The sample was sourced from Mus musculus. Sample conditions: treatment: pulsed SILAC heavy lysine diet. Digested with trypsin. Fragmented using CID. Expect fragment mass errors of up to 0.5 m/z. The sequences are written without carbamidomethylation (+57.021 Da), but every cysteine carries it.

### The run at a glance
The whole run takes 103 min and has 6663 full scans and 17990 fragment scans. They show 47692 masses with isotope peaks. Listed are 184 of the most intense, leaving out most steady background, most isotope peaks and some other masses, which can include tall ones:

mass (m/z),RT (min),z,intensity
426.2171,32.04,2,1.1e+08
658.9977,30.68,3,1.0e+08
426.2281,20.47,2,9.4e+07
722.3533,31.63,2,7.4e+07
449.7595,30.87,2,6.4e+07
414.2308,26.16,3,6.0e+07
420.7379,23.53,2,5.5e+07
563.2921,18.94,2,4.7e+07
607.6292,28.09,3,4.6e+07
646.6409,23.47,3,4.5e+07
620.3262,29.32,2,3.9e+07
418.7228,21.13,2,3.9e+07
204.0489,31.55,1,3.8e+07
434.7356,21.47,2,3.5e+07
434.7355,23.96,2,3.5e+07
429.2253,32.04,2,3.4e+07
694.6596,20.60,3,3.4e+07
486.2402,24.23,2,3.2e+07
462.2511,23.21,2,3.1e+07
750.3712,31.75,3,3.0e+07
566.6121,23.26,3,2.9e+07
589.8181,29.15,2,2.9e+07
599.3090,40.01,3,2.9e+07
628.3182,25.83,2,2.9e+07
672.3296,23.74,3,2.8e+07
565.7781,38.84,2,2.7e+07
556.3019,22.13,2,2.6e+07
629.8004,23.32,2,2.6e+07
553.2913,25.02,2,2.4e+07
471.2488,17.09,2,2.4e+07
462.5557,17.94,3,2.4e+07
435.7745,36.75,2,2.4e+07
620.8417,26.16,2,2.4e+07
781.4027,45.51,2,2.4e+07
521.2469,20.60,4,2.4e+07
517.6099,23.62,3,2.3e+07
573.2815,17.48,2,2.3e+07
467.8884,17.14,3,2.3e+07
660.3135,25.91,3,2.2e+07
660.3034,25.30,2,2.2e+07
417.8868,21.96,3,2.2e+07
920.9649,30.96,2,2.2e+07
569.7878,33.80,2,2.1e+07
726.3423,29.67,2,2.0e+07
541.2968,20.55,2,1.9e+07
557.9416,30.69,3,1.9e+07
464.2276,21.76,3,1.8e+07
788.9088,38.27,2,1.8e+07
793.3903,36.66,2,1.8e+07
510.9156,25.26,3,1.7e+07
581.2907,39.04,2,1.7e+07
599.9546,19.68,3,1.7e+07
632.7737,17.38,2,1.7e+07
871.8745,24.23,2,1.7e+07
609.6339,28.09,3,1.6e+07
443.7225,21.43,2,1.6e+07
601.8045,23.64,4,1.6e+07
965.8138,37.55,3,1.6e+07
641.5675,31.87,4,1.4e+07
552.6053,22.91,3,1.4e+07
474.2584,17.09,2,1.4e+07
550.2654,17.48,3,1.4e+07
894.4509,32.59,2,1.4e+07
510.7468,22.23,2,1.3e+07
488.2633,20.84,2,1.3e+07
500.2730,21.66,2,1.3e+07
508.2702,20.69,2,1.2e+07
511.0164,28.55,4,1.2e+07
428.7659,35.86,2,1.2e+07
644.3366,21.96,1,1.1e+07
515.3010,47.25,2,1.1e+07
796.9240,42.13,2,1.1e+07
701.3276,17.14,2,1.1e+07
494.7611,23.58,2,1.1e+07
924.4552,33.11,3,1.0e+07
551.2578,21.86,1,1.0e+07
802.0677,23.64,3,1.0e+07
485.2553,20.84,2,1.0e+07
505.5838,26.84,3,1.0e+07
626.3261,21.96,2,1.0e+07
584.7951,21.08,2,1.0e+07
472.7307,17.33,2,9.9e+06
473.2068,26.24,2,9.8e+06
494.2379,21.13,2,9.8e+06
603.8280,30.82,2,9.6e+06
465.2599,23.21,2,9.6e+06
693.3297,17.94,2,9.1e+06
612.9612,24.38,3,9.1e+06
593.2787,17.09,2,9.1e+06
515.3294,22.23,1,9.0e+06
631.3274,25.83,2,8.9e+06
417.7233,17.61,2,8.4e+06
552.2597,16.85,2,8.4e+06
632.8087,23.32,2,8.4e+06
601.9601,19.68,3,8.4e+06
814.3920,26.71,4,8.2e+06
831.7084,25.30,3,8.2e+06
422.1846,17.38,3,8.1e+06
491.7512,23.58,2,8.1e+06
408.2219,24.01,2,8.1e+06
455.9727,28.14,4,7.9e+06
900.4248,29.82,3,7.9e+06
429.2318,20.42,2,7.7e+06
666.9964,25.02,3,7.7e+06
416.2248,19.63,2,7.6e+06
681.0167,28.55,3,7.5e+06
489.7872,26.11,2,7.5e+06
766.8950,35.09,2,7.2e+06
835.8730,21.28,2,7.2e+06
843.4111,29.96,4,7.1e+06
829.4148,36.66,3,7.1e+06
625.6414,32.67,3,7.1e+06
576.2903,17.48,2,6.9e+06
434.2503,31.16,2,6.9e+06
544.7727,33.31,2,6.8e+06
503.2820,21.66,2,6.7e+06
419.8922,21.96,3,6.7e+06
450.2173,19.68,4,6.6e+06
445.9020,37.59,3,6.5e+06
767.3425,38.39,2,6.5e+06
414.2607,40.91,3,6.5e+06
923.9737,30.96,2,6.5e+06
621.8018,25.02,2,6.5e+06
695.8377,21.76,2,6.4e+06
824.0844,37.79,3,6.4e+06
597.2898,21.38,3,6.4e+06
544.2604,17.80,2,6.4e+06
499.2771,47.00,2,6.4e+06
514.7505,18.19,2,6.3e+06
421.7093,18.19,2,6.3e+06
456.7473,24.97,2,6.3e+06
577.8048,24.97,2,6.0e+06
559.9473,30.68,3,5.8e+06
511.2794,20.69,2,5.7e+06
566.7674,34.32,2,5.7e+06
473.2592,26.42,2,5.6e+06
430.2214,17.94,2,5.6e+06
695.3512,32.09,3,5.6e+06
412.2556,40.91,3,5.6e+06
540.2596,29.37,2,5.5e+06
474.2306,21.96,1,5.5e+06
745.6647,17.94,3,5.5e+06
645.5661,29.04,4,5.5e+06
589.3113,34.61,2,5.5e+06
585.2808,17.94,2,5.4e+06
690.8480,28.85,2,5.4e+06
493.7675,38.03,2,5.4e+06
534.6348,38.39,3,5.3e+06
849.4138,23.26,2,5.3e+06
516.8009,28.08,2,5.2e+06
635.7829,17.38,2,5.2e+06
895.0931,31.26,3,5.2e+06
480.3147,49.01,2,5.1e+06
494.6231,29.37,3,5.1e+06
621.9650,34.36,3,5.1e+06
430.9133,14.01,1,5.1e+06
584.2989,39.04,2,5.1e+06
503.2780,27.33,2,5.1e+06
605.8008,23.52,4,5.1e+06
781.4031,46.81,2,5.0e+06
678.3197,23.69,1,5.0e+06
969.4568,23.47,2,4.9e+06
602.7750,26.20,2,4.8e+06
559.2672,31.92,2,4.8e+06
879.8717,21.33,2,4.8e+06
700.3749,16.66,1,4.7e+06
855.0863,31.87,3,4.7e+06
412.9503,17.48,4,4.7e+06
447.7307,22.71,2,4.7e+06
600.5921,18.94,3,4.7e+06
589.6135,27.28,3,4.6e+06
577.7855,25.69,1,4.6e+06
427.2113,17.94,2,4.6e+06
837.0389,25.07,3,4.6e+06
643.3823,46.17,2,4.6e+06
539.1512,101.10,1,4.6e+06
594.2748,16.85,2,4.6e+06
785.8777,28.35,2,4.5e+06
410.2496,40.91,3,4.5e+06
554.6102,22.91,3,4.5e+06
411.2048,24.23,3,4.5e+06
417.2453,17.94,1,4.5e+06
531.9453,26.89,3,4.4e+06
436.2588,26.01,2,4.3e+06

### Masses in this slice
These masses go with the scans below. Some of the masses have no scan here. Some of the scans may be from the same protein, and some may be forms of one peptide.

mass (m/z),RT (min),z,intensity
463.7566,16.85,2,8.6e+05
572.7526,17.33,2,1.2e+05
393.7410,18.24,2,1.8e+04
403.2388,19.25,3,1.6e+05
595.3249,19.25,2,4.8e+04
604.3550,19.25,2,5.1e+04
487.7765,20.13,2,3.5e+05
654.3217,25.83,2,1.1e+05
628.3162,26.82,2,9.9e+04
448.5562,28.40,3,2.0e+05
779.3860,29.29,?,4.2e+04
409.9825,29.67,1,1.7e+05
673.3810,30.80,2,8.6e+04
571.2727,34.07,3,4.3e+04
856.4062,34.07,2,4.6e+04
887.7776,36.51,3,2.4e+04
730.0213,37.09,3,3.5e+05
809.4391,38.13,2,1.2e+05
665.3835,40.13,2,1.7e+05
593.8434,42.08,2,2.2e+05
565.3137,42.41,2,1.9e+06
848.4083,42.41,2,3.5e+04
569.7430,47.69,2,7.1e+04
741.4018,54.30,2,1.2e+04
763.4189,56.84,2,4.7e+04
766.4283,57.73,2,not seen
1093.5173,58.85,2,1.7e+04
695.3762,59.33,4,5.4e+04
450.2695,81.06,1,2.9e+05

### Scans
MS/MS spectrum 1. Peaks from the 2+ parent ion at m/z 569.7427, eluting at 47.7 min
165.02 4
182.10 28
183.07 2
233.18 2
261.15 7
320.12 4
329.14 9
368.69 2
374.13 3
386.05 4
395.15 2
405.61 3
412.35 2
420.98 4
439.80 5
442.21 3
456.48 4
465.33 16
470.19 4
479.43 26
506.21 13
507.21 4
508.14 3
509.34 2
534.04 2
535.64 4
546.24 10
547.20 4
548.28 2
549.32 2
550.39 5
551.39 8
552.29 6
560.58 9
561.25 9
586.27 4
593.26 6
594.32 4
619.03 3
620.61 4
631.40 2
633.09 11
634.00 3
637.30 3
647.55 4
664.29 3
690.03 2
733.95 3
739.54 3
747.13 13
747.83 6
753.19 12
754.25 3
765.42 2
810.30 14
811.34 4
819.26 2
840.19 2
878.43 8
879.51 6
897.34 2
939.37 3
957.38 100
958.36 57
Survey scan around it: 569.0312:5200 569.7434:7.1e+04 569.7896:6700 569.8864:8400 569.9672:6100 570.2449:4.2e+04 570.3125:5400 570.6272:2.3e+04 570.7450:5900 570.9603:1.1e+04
Assigned peaks: b(7)+ 957.38 | b(7)+ 13C 958.36 | y(1)+ 182.10 | b(7)++ 479.43 | b(6)+ 810.30 | b(3)+ 506.21 | b(5)+ 753.19 | y(5)+ 633.09 | y(4)+ 546.24 | precursor-H2O++ 560.58 | y(2)+ 329.14 | b(4)+ 593.26 | y(4)+ 13C 547.20 | b(6)+ 13C 811.34 | y(3)+ 386.05 | b(3)+ 13C 507.21 | b(2)+ 320.12 | b(5)+ 13C 754.25 | b(7)-H2O+ 939.37 | y(5)+ 13C 634.00 | y(6)+ 819.26
Best hit: RYWSCGFY
Reliability: 0.99

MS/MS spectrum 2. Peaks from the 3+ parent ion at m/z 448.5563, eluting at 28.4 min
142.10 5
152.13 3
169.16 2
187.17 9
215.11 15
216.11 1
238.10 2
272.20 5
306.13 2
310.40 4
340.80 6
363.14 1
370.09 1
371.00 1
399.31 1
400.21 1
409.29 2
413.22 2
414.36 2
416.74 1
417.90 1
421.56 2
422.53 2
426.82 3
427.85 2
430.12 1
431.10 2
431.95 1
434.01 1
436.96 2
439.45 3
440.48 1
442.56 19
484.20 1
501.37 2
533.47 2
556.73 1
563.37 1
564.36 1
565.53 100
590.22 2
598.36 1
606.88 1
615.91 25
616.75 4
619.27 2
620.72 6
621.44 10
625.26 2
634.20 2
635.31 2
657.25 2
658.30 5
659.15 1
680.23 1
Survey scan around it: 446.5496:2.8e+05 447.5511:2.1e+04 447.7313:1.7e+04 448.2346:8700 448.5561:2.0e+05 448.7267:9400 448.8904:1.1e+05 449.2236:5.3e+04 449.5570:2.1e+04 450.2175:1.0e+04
Assigned peaks: y(10)++ 565.53 | y(11)++ 615.91 | b(2)+ 215.11 | a(2)+ 187.17 | b(3)+ 272.20 | y(5)+ 634.20 | y(8)++ 501.37
Best hit: LTGAVMHYGNM[+15.9949]K[+6.0201]
Reliability: 0.90
Alternatives: LTGAVM[+15.9949]HYGNMK[+6.0201] (0.05)
Same sequence; the site is what is uncertain.

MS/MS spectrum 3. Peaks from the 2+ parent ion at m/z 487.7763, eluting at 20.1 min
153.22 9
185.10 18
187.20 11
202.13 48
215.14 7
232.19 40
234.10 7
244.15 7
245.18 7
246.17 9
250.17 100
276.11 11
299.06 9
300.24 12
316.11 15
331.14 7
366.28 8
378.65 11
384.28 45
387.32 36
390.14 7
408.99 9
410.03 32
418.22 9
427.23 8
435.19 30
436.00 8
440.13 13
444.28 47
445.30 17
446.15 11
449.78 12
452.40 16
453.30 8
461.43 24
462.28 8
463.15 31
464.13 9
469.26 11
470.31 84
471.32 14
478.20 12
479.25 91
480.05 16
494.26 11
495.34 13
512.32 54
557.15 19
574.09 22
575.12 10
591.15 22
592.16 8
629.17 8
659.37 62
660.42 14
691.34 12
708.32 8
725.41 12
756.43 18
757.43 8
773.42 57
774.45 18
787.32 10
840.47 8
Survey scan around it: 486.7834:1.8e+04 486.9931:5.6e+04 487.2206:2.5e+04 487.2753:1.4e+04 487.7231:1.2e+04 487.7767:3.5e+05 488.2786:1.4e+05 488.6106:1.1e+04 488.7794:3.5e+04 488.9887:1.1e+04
Assigned peaks: y(2)+ 250.17 | y(5)+ 659.37 | y(6)+ 773.42 | y(4)+ 512.32 | b(2)+ 202.13 | y(7)++ 444.28 | y(3)+ 384.28 | y(2)-H2O+ 232.19 | y(6)++ 387.32 | b(4)+ 463.15 | b(5)+ 591.15 | y(6)+ 13C 774.45 | y(6)-NH3+ 756.43 | b(2)-NH3+ 185.10 | b(3)+ 316.11 | y(5)+ 13C 660.42 | y(4)-NH3+ 495.34 | b(6)+ 725.41 | b(4)+ 13C 464.13 | y(1)+ 153.22 | b(3)-NH3+ 299.06 | b(6)-NH3+ 708.32 | y(6)-NH3+ 13C 757.43 | b(5)+ 13C 592.16 | y(3)-H2O+ 366.28
Best hit: SNNFQK[+6.0201]PK[+6.0201]
Reliability: 0.99

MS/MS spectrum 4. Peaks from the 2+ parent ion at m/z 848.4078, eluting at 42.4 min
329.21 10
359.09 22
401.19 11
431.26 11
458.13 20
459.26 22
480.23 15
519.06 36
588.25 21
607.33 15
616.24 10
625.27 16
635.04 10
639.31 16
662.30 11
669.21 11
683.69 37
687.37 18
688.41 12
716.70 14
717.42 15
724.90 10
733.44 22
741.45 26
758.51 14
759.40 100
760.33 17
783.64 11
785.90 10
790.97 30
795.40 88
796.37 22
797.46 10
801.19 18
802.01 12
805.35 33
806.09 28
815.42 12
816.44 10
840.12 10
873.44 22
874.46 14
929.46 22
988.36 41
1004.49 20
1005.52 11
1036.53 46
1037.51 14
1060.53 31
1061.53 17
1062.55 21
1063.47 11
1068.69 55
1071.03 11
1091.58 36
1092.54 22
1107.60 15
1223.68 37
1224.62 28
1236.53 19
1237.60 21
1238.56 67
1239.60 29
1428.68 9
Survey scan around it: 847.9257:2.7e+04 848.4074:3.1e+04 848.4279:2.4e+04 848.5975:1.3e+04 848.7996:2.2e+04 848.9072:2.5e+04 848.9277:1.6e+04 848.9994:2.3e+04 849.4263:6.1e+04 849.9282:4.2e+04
Assigned peaks: y(6)+ 759.40 | y(10)+ 1238.56 | y(9)+ 1091.58 | b(7)-H2O+ 805.35 | y(13)++ 790.97 | y(10)+ 13C 1239.60 | y(7)+ 873.44 | b(3)+ 359.09 | y(12)++ 733.44 | y(9)+ 13C 1092.54 | b(5)-NH3+ 588.25 | a(11)+ 1237.60 | b(4)+ 458.13 | y(8)+ 1004.49 | y(6)+ 13C 760.33 | y(7)+ 13C 874.46 | y(3)+ 431.26 | y(5)+ 662.30 | y(8)+ 13C 1005.52 | b(12)+ 1428.68
Best hit: DDQVFSMNPPK[+6.0201]YDK[+6.0201]
Reliability: 0.99

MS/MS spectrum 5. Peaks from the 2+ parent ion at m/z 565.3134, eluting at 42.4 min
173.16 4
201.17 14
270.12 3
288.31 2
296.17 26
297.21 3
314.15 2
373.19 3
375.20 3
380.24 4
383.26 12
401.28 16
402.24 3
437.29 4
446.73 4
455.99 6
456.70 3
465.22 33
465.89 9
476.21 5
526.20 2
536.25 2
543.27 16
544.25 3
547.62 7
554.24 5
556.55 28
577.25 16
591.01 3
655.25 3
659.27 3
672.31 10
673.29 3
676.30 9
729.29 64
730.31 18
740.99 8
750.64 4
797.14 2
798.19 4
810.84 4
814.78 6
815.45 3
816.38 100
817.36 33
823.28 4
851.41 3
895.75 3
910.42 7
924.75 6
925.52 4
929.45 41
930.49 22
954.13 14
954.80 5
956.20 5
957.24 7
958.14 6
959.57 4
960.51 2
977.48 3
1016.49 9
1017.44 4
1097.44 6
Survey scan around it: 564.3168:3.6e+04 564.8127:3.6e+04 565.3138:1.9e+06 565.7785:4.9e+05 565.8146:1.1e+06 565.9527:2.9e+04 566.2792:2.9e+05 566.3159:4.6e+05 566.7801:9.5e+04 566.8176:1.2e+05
Assigned peaks: y(7)+ 816.38 | y(6)+ 729.29 | y(8)+ 929.45 | y(8)++ 465.22 | y(7)+ 13C 817.36 | precursor-H2O++ 556.55 | b(3)-H2O+ 296.17 | y(8)+ 13C 930.49 | y(6)+ 13C 730.31 | b(4)+ 401.28 | y(4)+ 543.27 | b(2)+ 201.17 | b(4)-H2O+ 383.26 | y(5)+ 672.31 | y(9)+ 1016.49 | a(2)+ 173.16 | y(3)+ 380.24 | y(9)+ 13C 1017.44 | b(4)+ 13C 402.24 | y(5)+ 13C 673.29 | b(9)+ 977.48 | a(4)+ 373.19 | y(5)-NH3+ 655.25 | y(4)+ 13C 544.25 | y(4)-NH3+ 526.20 | b(3)+ 314.15
Best hit: LSISGEYNLK[+6.0201]
Reliability: 0.99

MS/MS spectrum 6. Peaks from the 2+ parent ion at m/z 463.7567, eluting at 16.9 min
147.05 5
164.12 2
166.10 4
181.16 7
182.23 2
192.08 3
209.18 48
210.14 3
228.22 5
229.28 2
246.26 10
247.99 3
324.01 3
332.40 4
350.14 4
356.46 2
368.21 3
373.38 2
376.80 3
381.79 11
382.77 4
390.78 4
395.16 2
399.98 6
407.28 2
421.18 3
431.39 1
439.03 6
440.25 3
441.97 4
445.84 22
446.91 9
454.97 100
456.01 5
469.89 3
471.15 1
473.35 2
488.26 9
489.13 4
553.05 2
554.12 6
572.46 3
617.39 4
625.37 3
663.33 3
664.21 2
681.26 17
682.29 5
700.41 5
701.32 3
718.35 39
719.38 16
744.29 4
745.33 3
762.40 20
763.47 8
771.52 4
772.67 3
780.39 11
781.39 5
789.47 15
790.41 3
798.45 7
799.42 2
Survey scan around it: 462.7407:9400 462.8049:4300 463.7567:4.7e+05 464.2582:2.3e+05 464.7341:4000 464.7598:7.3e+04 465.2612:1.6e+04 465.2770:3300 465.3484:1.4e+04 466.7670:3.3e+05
Assigned peaks: precursor-H2O++ 454.97 | b(2)+ 209.18 | y(6)+ 718.35 | b(7)-H2O+ 762.40 | b(6)+ 681.26 | y(6)+ 13C 719.38 | y(7)+ 789.47 | b(7)-H2O++ 381.79 | b(7)+ 780.39 | y(2)+ 246.26 | y(4)+ 488.26 | b(7)-H2O+ 13C 763.47 | b(6)+ 13C 682.29 | y(6)-H2O+ 700.41 | b(7)+ 13C 781.39 | y(1)+ 147.05 | y(5)+ 617.39 | y(4)+ 13C 489.13 | b(6)-H2O+ 663.33 | y(7)+ 13C 790.41 | b(4)-H2O+ 421.18
Best hit: HATENKVK
Reliability: 0.99

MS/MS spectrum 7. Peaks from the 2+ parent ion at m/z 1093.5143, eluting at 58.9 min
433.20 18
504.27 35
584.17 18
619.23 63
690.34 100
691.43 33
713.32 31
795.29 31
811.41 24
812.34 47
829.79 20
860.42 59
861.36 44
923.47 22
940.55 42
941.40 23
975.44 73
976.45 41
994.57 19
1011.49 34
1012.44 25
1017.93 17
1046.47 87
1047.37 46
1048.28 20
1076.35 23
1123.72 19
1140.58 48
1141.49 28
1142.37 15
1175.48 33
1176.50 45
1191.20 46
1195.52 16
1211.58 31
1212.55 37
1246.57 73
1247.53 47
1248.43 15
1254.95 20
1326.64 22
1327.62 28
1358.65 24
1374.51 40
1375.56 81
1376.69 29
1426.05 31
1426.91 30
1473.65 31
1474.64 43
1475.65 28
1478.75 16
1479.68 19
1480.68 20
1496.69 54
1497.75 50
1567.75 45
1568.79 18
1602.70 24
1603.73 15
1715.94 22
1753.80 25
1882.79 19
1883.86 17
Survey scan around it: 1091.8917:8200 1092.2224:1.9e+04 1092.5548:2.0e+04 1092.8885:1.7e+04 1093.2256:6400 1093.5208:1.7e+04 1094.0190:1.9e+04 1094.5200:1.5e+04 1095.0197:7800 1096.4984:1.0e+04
Assigned peaks: y(6)+ 690.34 | y(10)+ 1046.47 | y(9)+ 975.44 | y(12)+ 1246.57 | y(5)+ 619.23 | y(8)+ 860.42 | b(14)+ 1496.69 | b(14)+ 13C 1497.75 | b(10)+ 1140.58 | y(12)+ 13C 1247.53 | b(7)+ 812.34 | y(10)+ 13C 1047.37 | b(15)+ 1567.75 | b(8)+ 940.55 | y(9)+ 13C 976.45 | y(13)+ 1374.51 | y(4)+ 504.27 | b(9)+ 1011.49 | y(6)+ 13C 691.43 | y(11)+ 1175.48 | b(7)-NH3+ 795.29 | b(11)+ 1211.58 | b(6)+ 713.32 | y(14)+ 1473.65 | b(10)+ 13C 1141.49 | b(9)+ 13C 1012.44 | b(17)+ 1753.80 | y(15)+ 1602.70 | b(8)+ 13C 941.40 | b(8)-NH3+ 923.47 | y(16)+ 1715.94 | b(12)+ 1326.64 | b(14)-NH3+ 13C 1480.68 | b(14)-NH3+ 1479.68 | b(9)-NH3+ 994.57 | b(18)+ 1882.79 | b(5)+ 584.17 | y(3)+ 433.20 | b(15)+ 13C 1568.79 | b(18)+ 13C 1883.86 | b(14)-H2O+ 1478.75 | y(15)+ 13C 1603.73
Best hit: NDLQLQ[+0.9840]VQAEADGLADAEER
Reliability: 0.70
Alternatives: NDLQLQVQ[+0.9840]AEADGLADAEER (0.20); N[+0.9840]DLQLQVQAEADGLADAEER (0.05)
Same sequence; the site is what is uncertain.

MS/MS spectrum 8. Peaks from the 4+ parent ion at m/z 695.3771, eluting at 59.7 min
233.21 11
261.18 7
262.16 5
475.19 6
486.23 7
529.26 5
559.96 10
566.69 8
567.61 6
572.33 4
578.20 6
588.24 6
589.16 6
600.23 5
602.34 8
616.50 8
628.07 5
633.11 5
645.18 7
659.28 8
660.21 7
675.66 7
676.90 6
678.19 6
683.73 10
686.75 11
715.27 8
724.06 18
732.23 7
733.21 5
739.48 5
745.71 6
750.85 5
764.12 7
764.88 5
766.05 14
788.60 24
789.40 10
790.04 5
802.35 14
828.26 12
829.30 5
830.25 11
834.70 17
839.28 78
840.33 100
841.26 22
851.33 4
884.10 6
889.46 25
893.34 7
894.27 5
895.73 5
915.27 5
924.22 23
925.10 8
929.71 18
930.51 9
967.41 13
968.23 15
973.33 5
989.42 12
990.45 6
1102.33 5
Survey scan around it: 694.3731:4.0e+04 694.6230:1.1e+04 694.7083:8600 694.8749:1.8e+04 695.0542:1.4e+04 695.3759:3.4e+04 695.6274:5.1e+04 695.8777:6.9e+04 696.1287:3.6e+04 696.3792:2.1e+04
Assigned peaks: y(24)+++ 840.33 | y(15)++ 839.28 | y(25)+++ 889.46 | y(17)++ 924.22 | y(13)++ 724.06 | y(23)+++ 802.35 | y(18)++ 967.41 | b(10)+ 989.42 | b(8)-NH3+ 828.26 | a(2)+ 233.21 | y(15)+++ 559.96 | b(7)-NH3+ or y(13)-H2O++ 715.27 | b(2)+ 261.18 | b(7)+ 732.23 | y(5)+ 588.24 | b(10)+ 13C 990.45 | b(6)-NH3+ 600.23 | b(8)-NH3+ 13C 829.30 | y(16)++ 895.73 | b(5)-NH3+ 529.26
Best hit: IFNNGADLSGITEENAPLK[+6.0201]LSQAVHK[+6.0201]
Reliability: 0.99

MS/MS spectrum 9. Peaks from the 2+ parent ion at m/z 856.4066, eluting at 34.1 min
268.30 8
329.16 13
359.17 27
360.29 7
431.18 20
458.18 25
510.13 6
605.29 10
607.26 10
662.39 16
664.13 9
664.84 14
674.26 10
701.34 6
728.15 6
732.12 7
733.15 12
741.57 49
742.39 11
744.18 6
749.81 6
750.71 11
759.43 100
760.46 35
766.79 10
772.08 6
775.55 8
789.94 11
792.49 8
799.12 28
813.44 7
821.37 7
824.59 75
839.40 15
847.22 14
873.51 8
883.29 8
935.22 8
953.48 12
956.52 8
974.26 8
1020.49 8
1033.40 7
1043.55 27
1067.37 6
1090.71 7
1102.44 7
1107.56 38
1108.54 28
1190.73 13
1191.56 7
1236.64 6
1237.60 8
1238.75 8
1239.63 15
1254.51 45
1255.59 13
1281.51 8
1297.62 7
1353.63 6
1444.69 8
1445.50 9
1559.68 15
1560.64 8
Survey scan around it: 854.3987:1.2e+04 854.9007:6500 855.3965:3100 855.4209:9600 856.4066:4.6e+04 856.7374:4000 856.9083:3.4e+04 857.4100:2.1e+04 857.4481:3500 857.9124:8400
Compared with scan 4, this peptide measures about 16.00 Da heavier. Shared peaks include that scan's b(3)+, b(4)+, y(3)+, y(5)+, y(6)+ and y(7)+. Moved by the same mass, divided by the ion's charge: scan 4's b(12)+ to 1444.69, y(8)+ to 1020.49, y(9)+ to 1107.56, y(10)+ to 1254.51, y(12)++ to 741.57.
Assigned peaks: y(6)+ 759.43 | y(12)++ 741.57 | y(10)+ 1254.51 | y(9)+ 1107.56 | y(6)+ 13C 760.46 | y(9)+ 13C 1108.54 | y(13)++ 799.12 | b(3)+ 359.17 | b(4)+ 458.18 | y(3)+ 431.18 | y(5)+ 662.39 | b(7)+ 839.40 | b(13)+ 1559.68 | precursor-H2O++ 847.22 | y(10)+ 13C 1255.59 | b(8)+ 953.48 | y(13)-H2O++ 789.94 | b(5)+ 605.29 | b(6)-H2O+ 674.26 | b(11)+ 1281.51 | b(13)+ 13C 1560.64 | y(10)-NH3+ 1237.60 | b(12)+ 1444.69 | y(7)+ 873.51 | y(2)+ 268.30 | y(8)+ 1020.49 | b(7)-H2O+ 821.37 | b(9)-NH3+ 1033.40 | b(3)+ 13C 360.29 | y(10)-H2O+ 1236.64 | y(11)+ 1353.63
Best hit: DDQVFSM[+15.9949]NPPK[+6.0201]YDK[+6.0201]
Reliability: 0.99

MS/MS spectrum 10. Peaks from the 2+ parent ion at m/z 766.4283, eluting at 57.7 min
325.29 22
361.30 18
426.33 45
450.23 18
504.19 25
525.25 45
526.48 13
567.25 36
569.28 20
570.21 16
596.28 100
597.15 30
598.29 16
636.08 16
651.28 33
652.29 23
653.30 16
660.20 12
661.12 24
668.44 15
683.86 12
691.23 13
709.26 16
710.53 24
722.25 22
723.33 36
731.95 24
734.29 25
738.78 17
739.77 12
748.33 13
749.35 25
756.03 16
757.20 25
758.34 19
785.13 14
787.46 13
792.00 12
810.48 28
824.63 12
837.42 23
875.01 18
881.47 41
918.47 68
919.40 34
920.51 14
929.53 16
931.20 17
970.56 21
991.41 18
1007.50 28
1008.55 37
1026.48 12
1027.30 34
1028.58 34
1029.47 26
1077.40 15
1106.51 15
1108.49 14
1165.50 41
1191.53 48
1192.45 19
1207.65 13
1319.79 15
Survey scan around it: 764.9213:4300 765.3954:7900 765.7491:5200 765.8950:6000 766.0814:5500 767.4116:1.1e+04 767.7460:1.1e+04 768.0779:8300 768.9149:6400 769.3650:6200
Assigned peaks: y(6)+ 596.28 | b(8)-H2O+ 918.47 | y(11)+ 1191.53 | y(5)+ 525.25 | y(4)+ 426.33 | y(9)+ 881.47 | y(10)+ 1028.58 | b(8)-H2O+ 13C 919.40 | b(5)+ 651.28 | y(6)+ 13C 597.15 | y(8)+ 810.48 | b(9)+ 1007.50 | y(10)+ 13C 1029.47 | b(4)+ 504.19 | b(6)+ 722.25 | y(11)+ 13C 1192.45 | y(7)+ 709.26 | b(10)+ 1106.51 | y(12)+ 1319.79 | b(11)+ 1207.65
Best hit: VIQYFATIAVTGDK[+6.0201]
Reliability: 0.99

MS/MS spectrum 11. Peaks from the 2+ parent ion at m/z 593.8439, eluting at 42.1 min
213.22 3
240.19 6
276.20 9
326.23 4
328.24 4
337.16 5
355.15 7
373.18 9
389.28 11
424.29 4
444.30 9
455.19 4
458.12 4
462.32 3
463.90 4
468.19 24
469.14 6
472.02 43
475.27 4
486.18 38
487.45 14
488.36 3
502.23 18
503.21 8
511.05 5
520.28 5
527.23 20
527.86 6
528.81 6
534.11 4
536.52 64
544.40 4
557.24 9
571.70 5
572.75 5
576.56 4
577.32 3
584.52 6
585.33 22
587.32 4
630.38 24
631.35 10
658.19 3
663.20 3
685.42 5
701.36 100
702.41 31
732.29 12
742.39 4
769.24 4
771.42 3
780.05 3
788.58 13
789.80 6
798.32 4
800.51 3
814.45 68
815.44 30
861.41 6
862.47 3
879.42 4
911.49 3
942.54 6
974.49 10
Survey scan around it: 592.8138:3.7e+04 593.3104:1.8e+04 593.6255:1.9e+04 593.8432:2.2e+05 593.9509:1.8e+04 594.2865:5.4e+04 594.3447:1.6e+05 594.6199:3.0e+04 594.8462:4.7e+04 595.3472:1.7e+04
Assigned peaks: y(6)+ 701.36 | y(7)+ 814.45 | y(9)++ 536.52 | y(8)++ 472.02 | b(4)+ 486.18 | y(6)+ 13C 702.41 | y(7)+ 13C 815.44 | b(4)-H2O+ 468.19 | y(5)+ 630.38 | y(9)-H2O++ 527.23 | y(4)+ 502.23 | y(3)+ 389.28 | y(5)+ 13C 631.35 | b(5)+ 557.24 | b(3)+ 373.18 | y(2)+ 276.20 | y(4)+ 13C 503.21 | b(3)-H2O+ 355.15 | y(8)+ 942.54 | b(6)+ 685.42 | b(7)+ 798.32 | a(4)+ 458.12 | b(8)+ 911.49
Best hit: DEKLAQLITR
Reliability: 0.50
Alternatives: DEKLAQIITR (0.50)
The sequence fits with Ile and with Leu.

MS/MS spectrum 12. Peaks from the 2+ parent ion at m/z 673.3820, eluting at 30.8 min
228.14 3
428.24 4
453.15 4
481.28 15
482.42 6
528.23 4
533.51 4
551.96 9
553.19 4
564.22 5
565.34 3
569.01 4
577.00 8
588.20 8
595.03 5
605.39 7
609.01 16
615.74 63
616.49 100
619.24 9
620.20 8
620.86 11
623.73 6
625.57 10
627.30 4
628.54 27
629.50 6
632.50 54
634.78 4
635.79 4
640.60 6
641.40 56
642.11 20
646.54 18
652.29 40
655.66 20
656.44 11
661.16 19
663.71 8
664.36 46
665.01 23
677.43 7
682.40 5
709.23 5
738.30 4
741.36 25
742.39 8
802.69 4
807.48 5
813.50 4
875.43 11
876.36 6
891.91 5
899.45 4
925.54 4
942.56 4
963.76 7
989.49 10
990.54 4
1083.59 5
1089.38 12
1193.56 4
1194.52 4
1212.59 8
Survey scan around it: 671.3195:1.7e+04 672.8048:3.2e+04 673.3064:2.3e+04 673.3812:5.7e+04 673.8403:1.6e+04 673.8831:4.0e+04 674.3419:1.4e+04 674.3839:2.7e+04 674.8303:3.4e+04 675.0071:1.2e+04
Assigned peaks: precursor-H2O++ 664.36 | y(6)+ 741.36 | y(10)++ 609.01 | y(4)+ 481.28 | y(7)+ 875.43 | y(8)+ 989.49 | y(9)++ 551.96 | b(5)-NH3+ 588.20 | y(6)+ 13C 742.39 | b(5)+ 605.39 | y(7)+ 13C 876.36 | y(4)+ 13C 482.42 | y(8)+ 13C 990.54 | b(10)+ 1193.56 | b(4)-H2O+ 453.15
Best hit: ENLNK[+6.0201]LM[+15.9949]TNLK[+6.0201]
Reliability: 0.99

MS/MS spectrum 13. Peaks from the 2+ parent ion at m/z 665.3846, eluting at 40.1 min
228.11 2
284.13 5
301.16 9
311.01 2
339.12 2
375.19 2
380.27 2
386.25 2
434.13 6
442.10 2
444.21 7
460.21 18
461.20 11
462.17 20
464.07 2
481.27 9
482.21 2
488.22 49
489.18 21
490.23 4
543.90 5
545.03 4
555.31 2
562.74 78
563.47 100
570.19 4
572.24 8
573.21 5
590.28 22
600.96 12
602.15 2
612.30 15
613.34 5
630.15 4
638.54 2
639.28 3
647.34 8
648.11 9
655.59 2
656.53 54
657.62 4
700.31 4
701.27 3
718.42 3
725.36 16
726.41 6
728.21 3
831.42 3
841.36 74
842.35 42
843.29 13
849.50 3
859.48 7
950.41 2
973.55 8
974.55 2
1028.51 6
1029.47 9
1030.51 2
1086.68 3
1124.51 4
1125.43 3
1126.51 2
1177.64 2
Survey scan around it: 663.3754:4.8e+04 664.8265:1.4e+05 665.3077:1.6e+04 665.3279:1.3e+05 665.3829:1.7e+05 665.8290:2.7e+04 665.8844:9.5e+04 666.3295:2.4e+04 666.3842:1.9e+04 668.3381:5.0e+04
Relative to scan 12, the neutral mass is about 15.99 Da lighter. Shared peaks include scan 12's y(4)+. Shifted by that mass, divided by the ion's charge: that scan's b(10)+ to 1177.64, y(6)+ to 725.36, y(7)+ to 859.48, y(8)+ to 973.55, y(9)++ to 543.90.
Assigned peaks: precursor-H2O++ 656.53 | y(6)+ 725.36 | y(5)+ 612.30 | y(10)++ 600.96 | y(4)+ 481.27 | y(8)+ 973.55 | y(7)+ 859.48 | y(6)+ 13C 726.41 | y(9)++ 543.90 | y(5)+ 13C 613.34 | b(6)-H2O+ 700.31 | y(9)+ 1086.68 | b(6)+ 718.42 | b(7)+ 849.50 | b(7)-H2O+ 831.42 | y(3)+ 380.27 | b(10)+ 1177.64 | y(8)+ 13C 974.55 | y(4)+ 13C 482.21 | b(3)-H2O+ 339.12 | b(8)+ 950.41
Best hit: ENLNK[+6.0201]LMTNLK[+6.0201]
Reliability: 0.99

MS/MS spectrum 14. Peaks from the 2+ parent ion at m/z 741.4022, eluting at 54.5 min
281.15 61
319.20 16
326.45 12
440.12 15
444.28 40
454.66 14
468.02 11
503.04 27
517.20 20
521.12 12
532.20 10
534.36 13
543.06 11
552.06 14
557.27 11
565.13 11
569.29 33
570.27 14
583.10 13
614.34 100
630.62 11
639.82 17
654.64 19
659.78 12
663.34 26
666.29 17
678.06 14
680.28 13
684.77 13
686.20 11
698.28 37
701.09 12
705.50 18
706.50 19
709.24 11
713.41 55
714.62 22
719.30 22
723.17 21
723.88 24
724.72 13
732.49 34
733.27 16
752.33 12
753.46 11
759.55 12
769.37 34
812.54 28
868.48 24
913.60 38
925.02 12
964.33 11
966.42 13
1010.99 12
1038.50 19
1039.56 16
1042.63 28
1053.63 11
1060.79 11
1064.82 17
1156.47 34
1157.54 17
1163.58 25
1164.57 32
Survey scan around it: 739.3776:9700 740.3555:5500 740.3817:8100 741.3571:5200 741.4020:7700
Assigned peaks: y(5)+ 614.34 | y(2)+ 281.15 | y(6)+ 713.41 | y(3)+ 444.28 | y(8)+ 913.60 | b(7)+ 769.37 | y(10)+ 1156.47 | precursor-H2O++ 732.49 | b(5)+ 569.29 | y(7)+ 812.54 | y(9)+ 1042.63 | b(8)+ 868.48 | b(10)+ 1038.50 | y(10)+ 13C 1157.54 | b(4)+ 440.12 | b(5)+ 13C 570.27 | b(7)-NH3+ 752.33 | y(4)+ 557.27
Best hit: DPLNETVVGLYQK[+6.0201]
Reliability: 0.99

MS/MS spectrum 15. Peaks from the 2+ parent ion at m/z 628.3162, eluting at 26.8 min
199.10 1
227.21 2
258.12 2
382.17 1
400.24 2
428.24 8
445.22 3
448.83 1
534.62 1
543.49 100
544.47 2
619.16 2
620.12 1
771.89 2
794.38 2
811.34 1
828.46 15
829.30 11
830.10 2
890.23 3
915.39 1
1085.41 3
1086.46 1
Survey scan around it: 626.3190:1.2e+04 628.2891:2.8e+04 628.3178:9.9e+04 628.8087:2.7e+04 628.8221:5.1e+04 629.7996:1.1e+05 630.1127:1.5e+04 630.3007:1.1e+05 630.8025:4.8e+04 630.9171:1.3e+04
Assigned peaks: b(10)-H2O++ 543.49 | y(6)+ 828.46 | b(5)+ 428.24 | b(10)-H2O+ 1085.41 | precursor-H2O++ 619.16 | b(10)-H2O+ 13C 1086.46
Best hit: EGPGSFFIHMK[+6.0201]
Reliability: 0.45
Alternatives: none of these (0.55)

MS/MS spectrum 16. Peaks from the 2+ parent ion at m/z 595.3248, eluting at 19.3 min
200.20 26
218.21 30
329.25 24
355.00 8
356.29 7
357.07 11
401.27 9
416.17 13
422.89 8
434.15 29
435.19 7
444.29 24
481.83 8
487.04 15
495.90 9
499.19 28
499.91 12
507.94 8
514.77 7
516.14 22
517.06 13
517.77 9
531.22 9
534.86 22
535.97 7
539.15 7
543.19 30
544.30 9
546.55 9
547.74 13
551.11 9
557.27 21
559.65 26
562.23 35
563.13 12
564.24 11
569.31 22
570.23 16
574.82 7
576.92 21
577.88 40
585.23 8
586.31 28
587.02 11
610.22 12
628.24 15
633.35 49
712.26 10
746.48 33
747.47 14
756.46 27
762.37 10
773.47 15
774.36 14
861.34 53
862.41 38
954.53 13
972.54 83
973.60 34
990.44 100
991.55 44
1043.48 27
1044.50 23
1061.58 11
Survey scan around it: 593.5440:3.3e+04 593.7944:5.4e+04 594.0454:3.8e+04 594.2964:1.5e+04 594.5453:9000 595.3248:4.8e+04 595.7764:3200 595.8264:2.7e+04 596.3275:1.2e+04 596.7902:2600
Assigned peaks: y(9)+ 990.44 | b(9)+ 972.54 | y(8)+ 861.34 | y(6)+ 633.35 | y(9)+ 13C 991.55 | y(8)+ 13C 862.41 | y(5)+ 562.23 | b(9)+ 13C 973.60 | y(7)+ 746.48 | y(2)+ 218.21 | y(4)+ 434.15 | precursor-H2O++ 586.31 | b(7)+ 756.46 | b(10)+ 1043.48 | b(2)+ 200.20 | b(3)+ 329.25 | b(4)+ 444.29 | b(5)+ 557.27 | b(6)+ 628.24 | y(7)+ 13C 747.47 | a(4)+ or y(4)-H2O+ 416.17 | b(9)-H2O+ 954.53 | y(5)+ 13C 563.13 | y(9)++ 495.90 | y(4)+ 13C 435.19
Best hit: AKEDLAKSEAK
Reliability: 0.99

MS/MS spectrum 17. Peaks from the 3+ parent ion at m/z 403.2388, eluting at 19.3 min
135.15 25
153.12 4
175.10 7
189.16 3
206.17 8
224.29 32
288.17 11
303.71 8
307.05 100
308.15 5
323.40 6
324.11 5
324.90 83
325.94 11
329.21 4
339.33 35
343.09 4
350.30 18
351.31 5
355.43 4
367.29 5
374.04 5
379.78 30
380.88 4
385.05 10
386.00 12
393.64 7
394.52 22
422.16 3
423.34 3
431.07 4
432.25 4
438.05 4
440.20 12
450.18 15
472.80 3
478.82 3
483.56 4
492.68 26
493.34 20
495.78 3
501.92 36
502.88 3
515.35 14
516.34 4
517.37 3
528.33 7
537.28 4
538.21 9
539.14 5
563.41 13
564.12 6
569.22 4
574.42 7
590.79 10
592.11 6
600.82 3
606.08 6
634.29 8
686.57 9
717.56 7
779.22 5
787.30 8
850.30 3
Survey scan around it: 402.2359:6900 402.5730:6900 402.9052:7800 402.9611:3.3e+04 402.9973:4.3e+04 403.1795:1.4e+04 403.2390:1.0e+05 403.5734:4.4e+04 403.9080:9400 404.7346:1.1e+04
Assigned peaks: a(3)+ 307.05 | y(9)++ 501.92 | y(2)+ 224.29 | y(7)++ 379.78 | b(9)++ or y(9)-H2O++ 492.68 | y(1)-H2O+ 135.15 | b(4)+ 450.18 | b(5)+ 563.41 | y(4)+ 440.20 | y(5)++ 288.17 | b(7)++ 385.05 | b(2)+ 206.17 | b(6)+ 634.29 | b(10)++ 528.33 | y(5)+ 574.42 | y(1)+ 153.12 | b(4)-H2O+ 432.25 | b(2)-NH3+ 189.16
Best hit: AK[+6.0201]EDLAK[+6.0201]SEAK[+6.0201]
Reliability: 0.99

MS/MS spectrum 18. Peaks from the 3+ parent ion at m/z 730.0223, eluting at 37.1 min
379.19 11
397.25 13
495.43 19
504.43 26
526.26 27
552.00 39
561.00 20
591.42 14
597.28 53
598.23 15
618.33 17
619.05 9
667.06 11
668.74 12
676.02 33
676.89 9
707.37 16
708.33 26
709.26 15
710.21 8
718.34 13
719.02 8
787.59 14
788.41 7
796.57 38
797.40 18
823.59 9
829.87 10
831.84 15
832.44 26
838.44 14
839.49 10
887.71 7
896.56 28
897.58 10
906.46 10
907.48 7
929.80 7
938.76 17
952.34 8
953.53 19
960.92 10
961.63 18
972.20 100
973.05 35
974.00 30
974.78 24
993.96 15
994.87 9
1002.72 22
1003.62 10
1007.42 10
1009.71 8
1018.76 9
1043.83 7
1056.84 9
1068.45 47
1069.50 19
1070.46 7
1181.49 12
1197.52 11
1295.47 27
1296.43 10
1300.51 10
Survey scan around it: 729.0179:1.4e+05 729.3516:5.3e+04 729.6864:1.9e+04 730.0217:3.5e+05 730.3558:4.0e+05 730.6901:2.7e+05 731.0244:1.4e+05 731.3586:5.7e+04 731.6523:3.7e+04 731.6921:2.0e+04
Assigned peaks: y(5)+ 597.28 | y(9)+ 1068.45 | b(10)-H2O++ 552.00 | b(14)++ 796.57 | b(12)++ 676.02 | b(16)++ 896.56 | y(4)+ 526.26 | b(9)++ 504.43 | y(6)-NH3+ 708.33 | y(17)++ 1002.72 | b(10)++ 561.00 | y(9)+ 13C 1069.50 | y(8)+ 953.53 | b(9)-H2O++ or b(5)-H2O+ 495.43 | b(11)++ 618.33 | y(16)++ 938.76 | y(6)-H2O+ 707.37 | y(5)+ 13C 598.23 | b(15)++ 831.84 | y(6)-NH3+ 13C 709.26 | y(7)+ or y(14)++ 838.44 | b(14)-H2O++ 787.59 | y(10)++ 591.42 | y(3)+ 397.25 | y(10)+ 1181.49 | y(3)-H2O+ 379.19 | b(12)-H2O++ 667.06 | b(8)+ 906.46 | b(17)++ 960.92 | b(9)+ 1007.42 | b(18)++ 1018.76 | b(18)-H2O++ 1009.71 | b(8)+ 13C 907.48 | b(16)-H2O++ 887.71
Best hit: ALQEAHQQTLDDLQAEEDK[+6.0201]
Reliability: 0.99

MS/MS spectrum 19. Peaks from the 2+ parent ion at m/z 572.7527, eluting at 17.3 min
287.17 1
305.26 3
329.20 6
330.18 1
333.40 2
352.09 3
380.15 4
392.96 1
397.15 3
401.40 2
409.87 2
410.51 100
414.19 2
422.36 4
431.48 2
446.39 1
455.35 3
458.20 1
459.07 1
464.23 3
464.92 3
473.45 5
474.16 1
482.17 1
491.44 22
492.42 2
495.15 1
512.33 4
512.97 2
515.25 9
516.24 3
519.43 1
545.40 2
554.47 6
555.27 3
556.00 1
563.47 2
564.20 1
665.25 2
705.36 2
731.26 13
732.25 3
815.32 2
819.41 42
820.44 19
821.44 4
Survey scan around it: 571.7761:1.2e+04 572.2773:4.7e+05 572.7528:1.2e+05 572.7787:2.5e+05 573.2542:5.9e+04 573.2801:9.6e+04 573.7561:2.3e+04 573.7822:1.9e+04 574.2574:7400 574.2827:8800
Relative to scan 1, this peptide measures about 6.02 Da heavier. Shared peaks include scan 1's y(2)+ and y(6)+. Shifted by that mass: scan 1's b(3)+ to 512.33.
Assigned peaks: y(6)+ 819.41 | y(6)+ 13C 820.44 | a(5)+ 731.26 | y(2)+ 329.20 | b(3)+ 512.33
Best hit: R[+6.0201]YWSCGFY
Reliability: 0.95

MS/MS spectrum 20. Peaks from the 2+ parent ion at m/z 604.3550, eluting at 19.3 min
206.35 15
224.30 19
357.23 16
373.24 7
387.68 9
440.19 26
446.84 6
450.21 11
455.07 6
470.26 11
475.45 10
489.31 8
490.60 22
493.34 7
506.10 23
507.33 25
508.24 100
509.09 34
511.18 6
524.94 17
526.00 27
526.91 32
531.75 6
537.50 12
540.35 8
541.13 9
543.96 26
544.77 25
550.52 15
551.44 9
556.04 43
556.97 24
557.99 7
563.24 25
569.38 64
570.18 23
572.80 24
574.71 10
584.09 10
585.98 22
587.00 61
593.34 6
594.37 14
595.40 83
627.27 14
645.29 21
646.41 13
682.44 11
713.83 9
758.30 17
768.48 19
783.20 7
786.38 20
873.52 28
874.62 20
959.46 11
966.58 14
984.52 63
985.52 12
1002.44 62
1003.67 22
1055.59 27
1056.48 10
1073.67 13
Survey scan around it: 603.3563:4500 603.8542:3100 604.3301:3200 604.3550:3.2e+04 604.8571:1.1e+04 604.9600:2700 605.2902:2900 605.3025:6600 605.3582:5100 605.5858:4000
The same neutral mass as scan 17, in a different charge state and at about the same time. The peaks in common include that scan's b(4)+, b(5)+, y(2)+ and y(4)+.
Assigned peaks: precursor-H2O++ 595.40 | b(9)+ 984.52 | y(9)+ 1002.44 | y(8)+ 873.52 | b(10)+ 1055.59 | y(4)+ 440.19 | b(5)+ 563.24 | y(6)+ 645.29 | y(8)+ 13C 874.62 | b(7)+ 768.48 | y(2)+ 224.30 | y(7)+ 758.30 | b(9)-H2O+ 966.58 | b(9)+ 13C 985.52 | b(4)+ 450.21 | b(10)+ 13C 1056.48
Best hit: AK[+6.0201]EDLAK[+6.0201]SEAK[+6.0201]
Reliability: 0.99

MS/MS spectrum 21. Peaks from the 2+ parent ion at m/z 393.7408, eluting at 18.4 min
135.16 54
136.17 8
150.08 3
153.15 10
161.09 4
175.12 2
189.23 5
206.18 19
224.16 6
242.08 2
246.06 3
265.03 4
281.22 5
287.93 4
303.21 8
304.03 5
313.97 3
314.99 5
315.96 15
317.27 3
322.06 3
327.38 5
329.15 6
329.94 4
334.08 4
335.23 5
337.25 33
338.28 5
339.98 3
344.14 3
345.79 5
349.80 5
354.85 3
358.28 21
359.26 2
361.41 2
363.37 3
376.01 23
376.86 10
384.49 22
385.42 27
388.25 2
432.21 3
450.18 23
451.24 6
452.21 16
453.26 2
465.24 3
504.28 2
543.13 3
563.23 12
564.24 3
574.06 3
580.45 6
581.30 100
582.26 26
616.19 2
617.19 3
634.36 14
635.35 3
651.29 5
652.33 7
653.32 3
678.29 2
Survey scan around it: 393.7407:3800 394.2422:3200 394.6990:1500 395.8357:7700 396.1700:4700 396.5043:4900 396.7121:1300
Relative to scan 17, the neutral mass is about 421.23 Da lighter. The peaks in common include scan 17's b(2)+, b(4)+, b(5)+, b(6)+, y(1)+ and y(2)+.
Assigned peaks: y(5)+ 581.30 | y(1)-H2O+ 135.16 | y(3)+ 337.25 | y(5)+ 13C 582.26 | b(4)+ 450.18 | precursor-H2O++ 384.49 | y(6)++ 358.28 | b(2)+ 206.18 | y(4)+ 452.21 | b(6)+ 634.36 | b(5)+ 563.23 | y(1)+ 153.15 | b(4)+ 13C 451.24 | y(2)+ 224.16 | b(3)+ 335.23 | b(6)+ 13C 635.35 | b(4)-H2O+ 432.21 | b(3)-H2O+ 317.27 | y(4)+ 13C 453.26
Best hit: AK[+6.0201]EDLAK[+6.0201]
Reliability: 0.99

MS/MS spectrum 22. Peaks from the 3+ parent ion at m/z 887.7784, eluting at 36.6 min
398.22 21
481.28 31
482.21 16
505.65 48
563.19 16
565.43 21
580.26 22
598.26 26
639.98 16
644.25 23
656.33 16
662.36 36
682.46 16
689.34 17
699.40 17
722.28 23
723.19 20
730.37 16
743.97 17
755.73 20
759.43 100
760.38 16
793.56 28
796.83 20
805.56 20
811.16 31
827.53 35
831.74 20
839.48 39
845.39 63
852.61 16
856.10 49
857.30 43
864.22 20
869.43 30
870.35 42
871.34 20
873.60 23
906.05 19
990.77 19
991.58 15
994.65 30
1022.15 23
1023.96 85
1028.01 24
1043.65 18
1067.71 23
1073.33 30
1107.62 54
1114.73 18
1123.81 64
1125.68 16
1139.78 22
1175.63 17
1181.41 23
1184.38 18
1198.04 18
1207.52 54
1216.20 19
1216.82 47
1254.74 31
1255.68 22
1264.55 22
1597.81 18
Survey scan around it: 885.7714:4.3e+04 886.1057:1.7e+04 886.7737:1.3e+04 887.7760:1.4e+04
Relative to scan 9, the neutral mass is about 949.51 Da heavier. Shared peaks include scan 9's y(5)+, y(6)+, y(7)+, y(9)+ and y(10)+. Moved by the same mass, divided by the ion's charge: that scan's y(12)++ to 1216.20 (y(22)++ here).
Assigned peaks: y(6)+ 759.43 | y(17)++ 1023.96 | y(19)++ 1123.81 | y(9)+ 1107.62 | y(5)+ 662.36 | y(22)+++ 811.16 | y(10)+ 1254.74 | y(18)++ 1073.33 | b(7)-H2O+ 598.26 | y(7)+ 873.60 | y(10)+ 13C 1255.68 | y(4)+ 565.43 | b(5)-H2O+ 398.22 | y(22)++ 1216.20 | y(19)-H2O++ 1114.73 | b(22)++ 1198.04 | b(8)-H2O+ 699.40 | y(6)+ 13C 760.38
Best hit: TEGGATVTVK[+6.0201]DDQVFSM[+15.9949]NPPK[+6.0201]YDK[+6.0201]
Reliability: 0.98

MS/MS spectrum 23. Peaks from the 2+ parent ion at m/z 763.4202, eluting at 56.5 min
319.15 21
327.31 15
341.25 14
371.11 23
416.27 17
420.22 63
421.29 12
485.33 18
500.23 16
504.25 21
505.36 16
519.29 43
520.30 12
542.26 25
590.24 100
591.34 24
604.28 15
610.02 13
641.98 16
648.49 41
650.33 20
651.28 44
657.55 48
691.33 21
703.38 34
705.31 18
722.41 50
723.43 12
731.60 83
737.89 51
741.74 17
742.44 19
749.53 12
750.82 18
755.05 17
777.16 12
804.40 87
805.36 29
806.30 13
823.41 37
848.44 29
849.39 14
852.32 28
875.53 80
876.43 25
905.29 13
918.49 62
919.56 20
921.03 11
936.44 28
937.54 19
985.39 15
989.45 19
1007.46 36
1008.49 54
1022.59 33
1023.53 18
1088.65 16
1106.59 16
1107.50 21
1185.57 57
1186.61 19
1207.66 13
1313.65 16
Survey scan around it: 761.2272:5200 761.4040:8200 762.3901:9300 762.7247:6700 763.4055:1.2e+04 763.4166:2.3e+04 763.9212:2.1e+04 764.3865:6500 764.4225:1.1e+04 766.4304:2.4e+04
Against scan 10, this peptide measures about 6.02 Da lighter. Shared peaks include scan 10's b(4)+, b(5)+, b(6)+, b(9)+, b(10)+ and b(11)+. Shifted by that mass: that scan's y(4)+ to 420.22, y(5)+ to 519.29, y(6)+ to 590.24, y(7)+ to 703.38, y(8)+ to 804.40.
Assigned peaks: y(6)+ 590.24 | y(8)+ 804.40 | y(9)+ 875.53 | y(4)+ 420.22 | b(8)-H2O+ 918.49 | y(11)+ 1185.57 | b(6)+ 722.41 | y(12)++ 657.55 | b(5)+ 651.28 | y(5)+ 519.29 | b(7)+ 823.41 | b(9)+ 1007.46 | y(7)+ 703.38 | y(10)+ 1022.59 | b(8)+ 936.44 | y(9)+ 13C 876.43 | y(6)+ 13C 591.34 | b(4)+ 504.25 | y(3)+ 319.15 | b(8)-H2O+ 13C 919.56 | y(11)+ 13C 1186.61 | b(8)+ 13C 937.54 | b(9)-H2O+ 989.45 | b(6)-NH3+ 705.31 | y(10)+ 13C 1023.53 | b(10)+ 1106.59 | b(10)-H2O+ 1088.65 | y(12)+ 1313.65 | b(3)+ 341.25 | b(11)+ 1207.66 | b(6)+ 13C 723.43 | y(5)+ 13C 520.30 | y(4)+ 13C 421.29
Best hit: VIQYFATIAVTGDK
Reliability: 0.99

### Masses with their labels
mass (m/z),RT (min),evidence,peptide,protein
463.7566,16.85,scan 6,HATENKVK,Myh4 (or a close relative)
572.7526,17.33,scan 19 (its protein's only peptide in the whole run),R[+6.0201]YWSCGFY,krtap20-23 (or a close relative) (rests on one peptide)
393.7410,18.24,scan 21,AK[+6.0201]EDLAK[+6.0201],Myh4 (or a close relative)
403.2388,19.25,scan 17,AK[+6.0201]EDLAK[+6.0201]SEAK[+6.0201],Myh4
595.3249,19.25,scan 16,AKEDLAKSEAK,Myh4
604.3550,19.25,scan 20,AK[+6.0201]EDLAK[+6.0201]SEAK[+6.0201],Myh4
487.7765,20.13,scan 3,SNNFQK[+6.0201]PK[+6.0201],Myh4 (or a close relative)
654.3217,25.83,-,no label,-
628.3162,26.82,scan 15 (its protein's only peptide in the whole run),EGPGSFFIHMK[+6.0201] (only a guess),"Tmem72, if the peptide is right (rests on one peptide)"
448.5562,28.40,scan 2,LTGAVMHYGNM[+15.9949]K[+6.0201] (site uncertain),Myh4 (or a close relative)
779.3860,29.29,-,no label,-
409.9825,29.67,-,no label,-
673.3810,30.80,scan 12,ENLNK[+6.0201]LM[+15.9949]TNLK[+6.0201],Myh4 (or a close relative)
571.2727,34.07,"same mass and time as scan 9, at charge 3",DDQVFSM[+15.9949]NPPK[+6.0201]YDK[+6.0201],Myh4
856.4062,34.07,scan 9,DDQVFSM[+15.9949]NPPK[+6.0201]YDK[+6.0201],Myh4
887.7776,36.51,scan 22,TEGGATVTVK[+6.0201]DDQVFSM[+15.9949]NPPK[+6.0201]YDK[+6.0201],Myh4
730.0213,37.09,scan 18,ALQEAHQQTLDDLQAEEDK[+6.0201],Myh4 (or a close relative)
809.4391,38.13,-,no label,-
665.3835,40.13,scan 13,ENLNK[+6.0201]LMTNLK[+6.0201],Myh4 (or a close relative)
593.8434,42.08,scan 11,DEKLAQLITR (I or L uncertain),Myh4 (or a close relative)
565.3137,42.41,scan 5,LSISGEYNLK[+6.0201],Serpina1c (or a close relative)
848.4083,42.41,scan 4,DDQVFSMNPPK[+6.0201]YDK[+6.0201],Myh4
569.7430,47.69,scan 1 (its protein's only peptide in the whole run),RYWSCGFY,krtap20-23 (or a close relative) (rests on one peptide)
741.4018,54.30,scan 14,DPLNETVVGLYQK[+6.0201],Myh4 (or a close relative)
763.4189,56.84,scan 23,VIQYFATIAVTGDK,Myh4 (or a close relative)
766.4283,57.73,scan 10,VIQYFATIAVTGDK[+6.0201],Myh4 (or a close relative)
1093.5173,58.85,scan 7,NDLQLQ[+0.9840]VQAEADGLADAEER (site uncertain),Myh4
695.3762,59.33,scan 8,IFNNGADLSGITEENAPLK[+6.0201]LSQAVHK[+6.0201],Serpina1c (or a close relative)
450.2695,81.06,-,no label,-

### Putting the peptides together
- Scans 2, 3, 4, 6, 7, 9, 10, 11, 12, 13, 14, 16, 17, 18, 20, 21, 22 and 23: 13 peptides of Myosin-4 (Myh4, Q5SX39). These scans cover residues 64-87, 192-205, 355-366, 563-570, 602-614, 657-667, 782-791, 863-873, 889-908, 973-980 and 1002-1020 of its 1939 residues. 9 of the peptides could also come from a close relative.
- Scans 5 and 8: 2 peptides of Alpha-1-antitrypsin 1-3 (Serpina1c, Q00896). These scans cover residues 309-318 and 329-354 of its 412 residues. Each could also come from a close relative.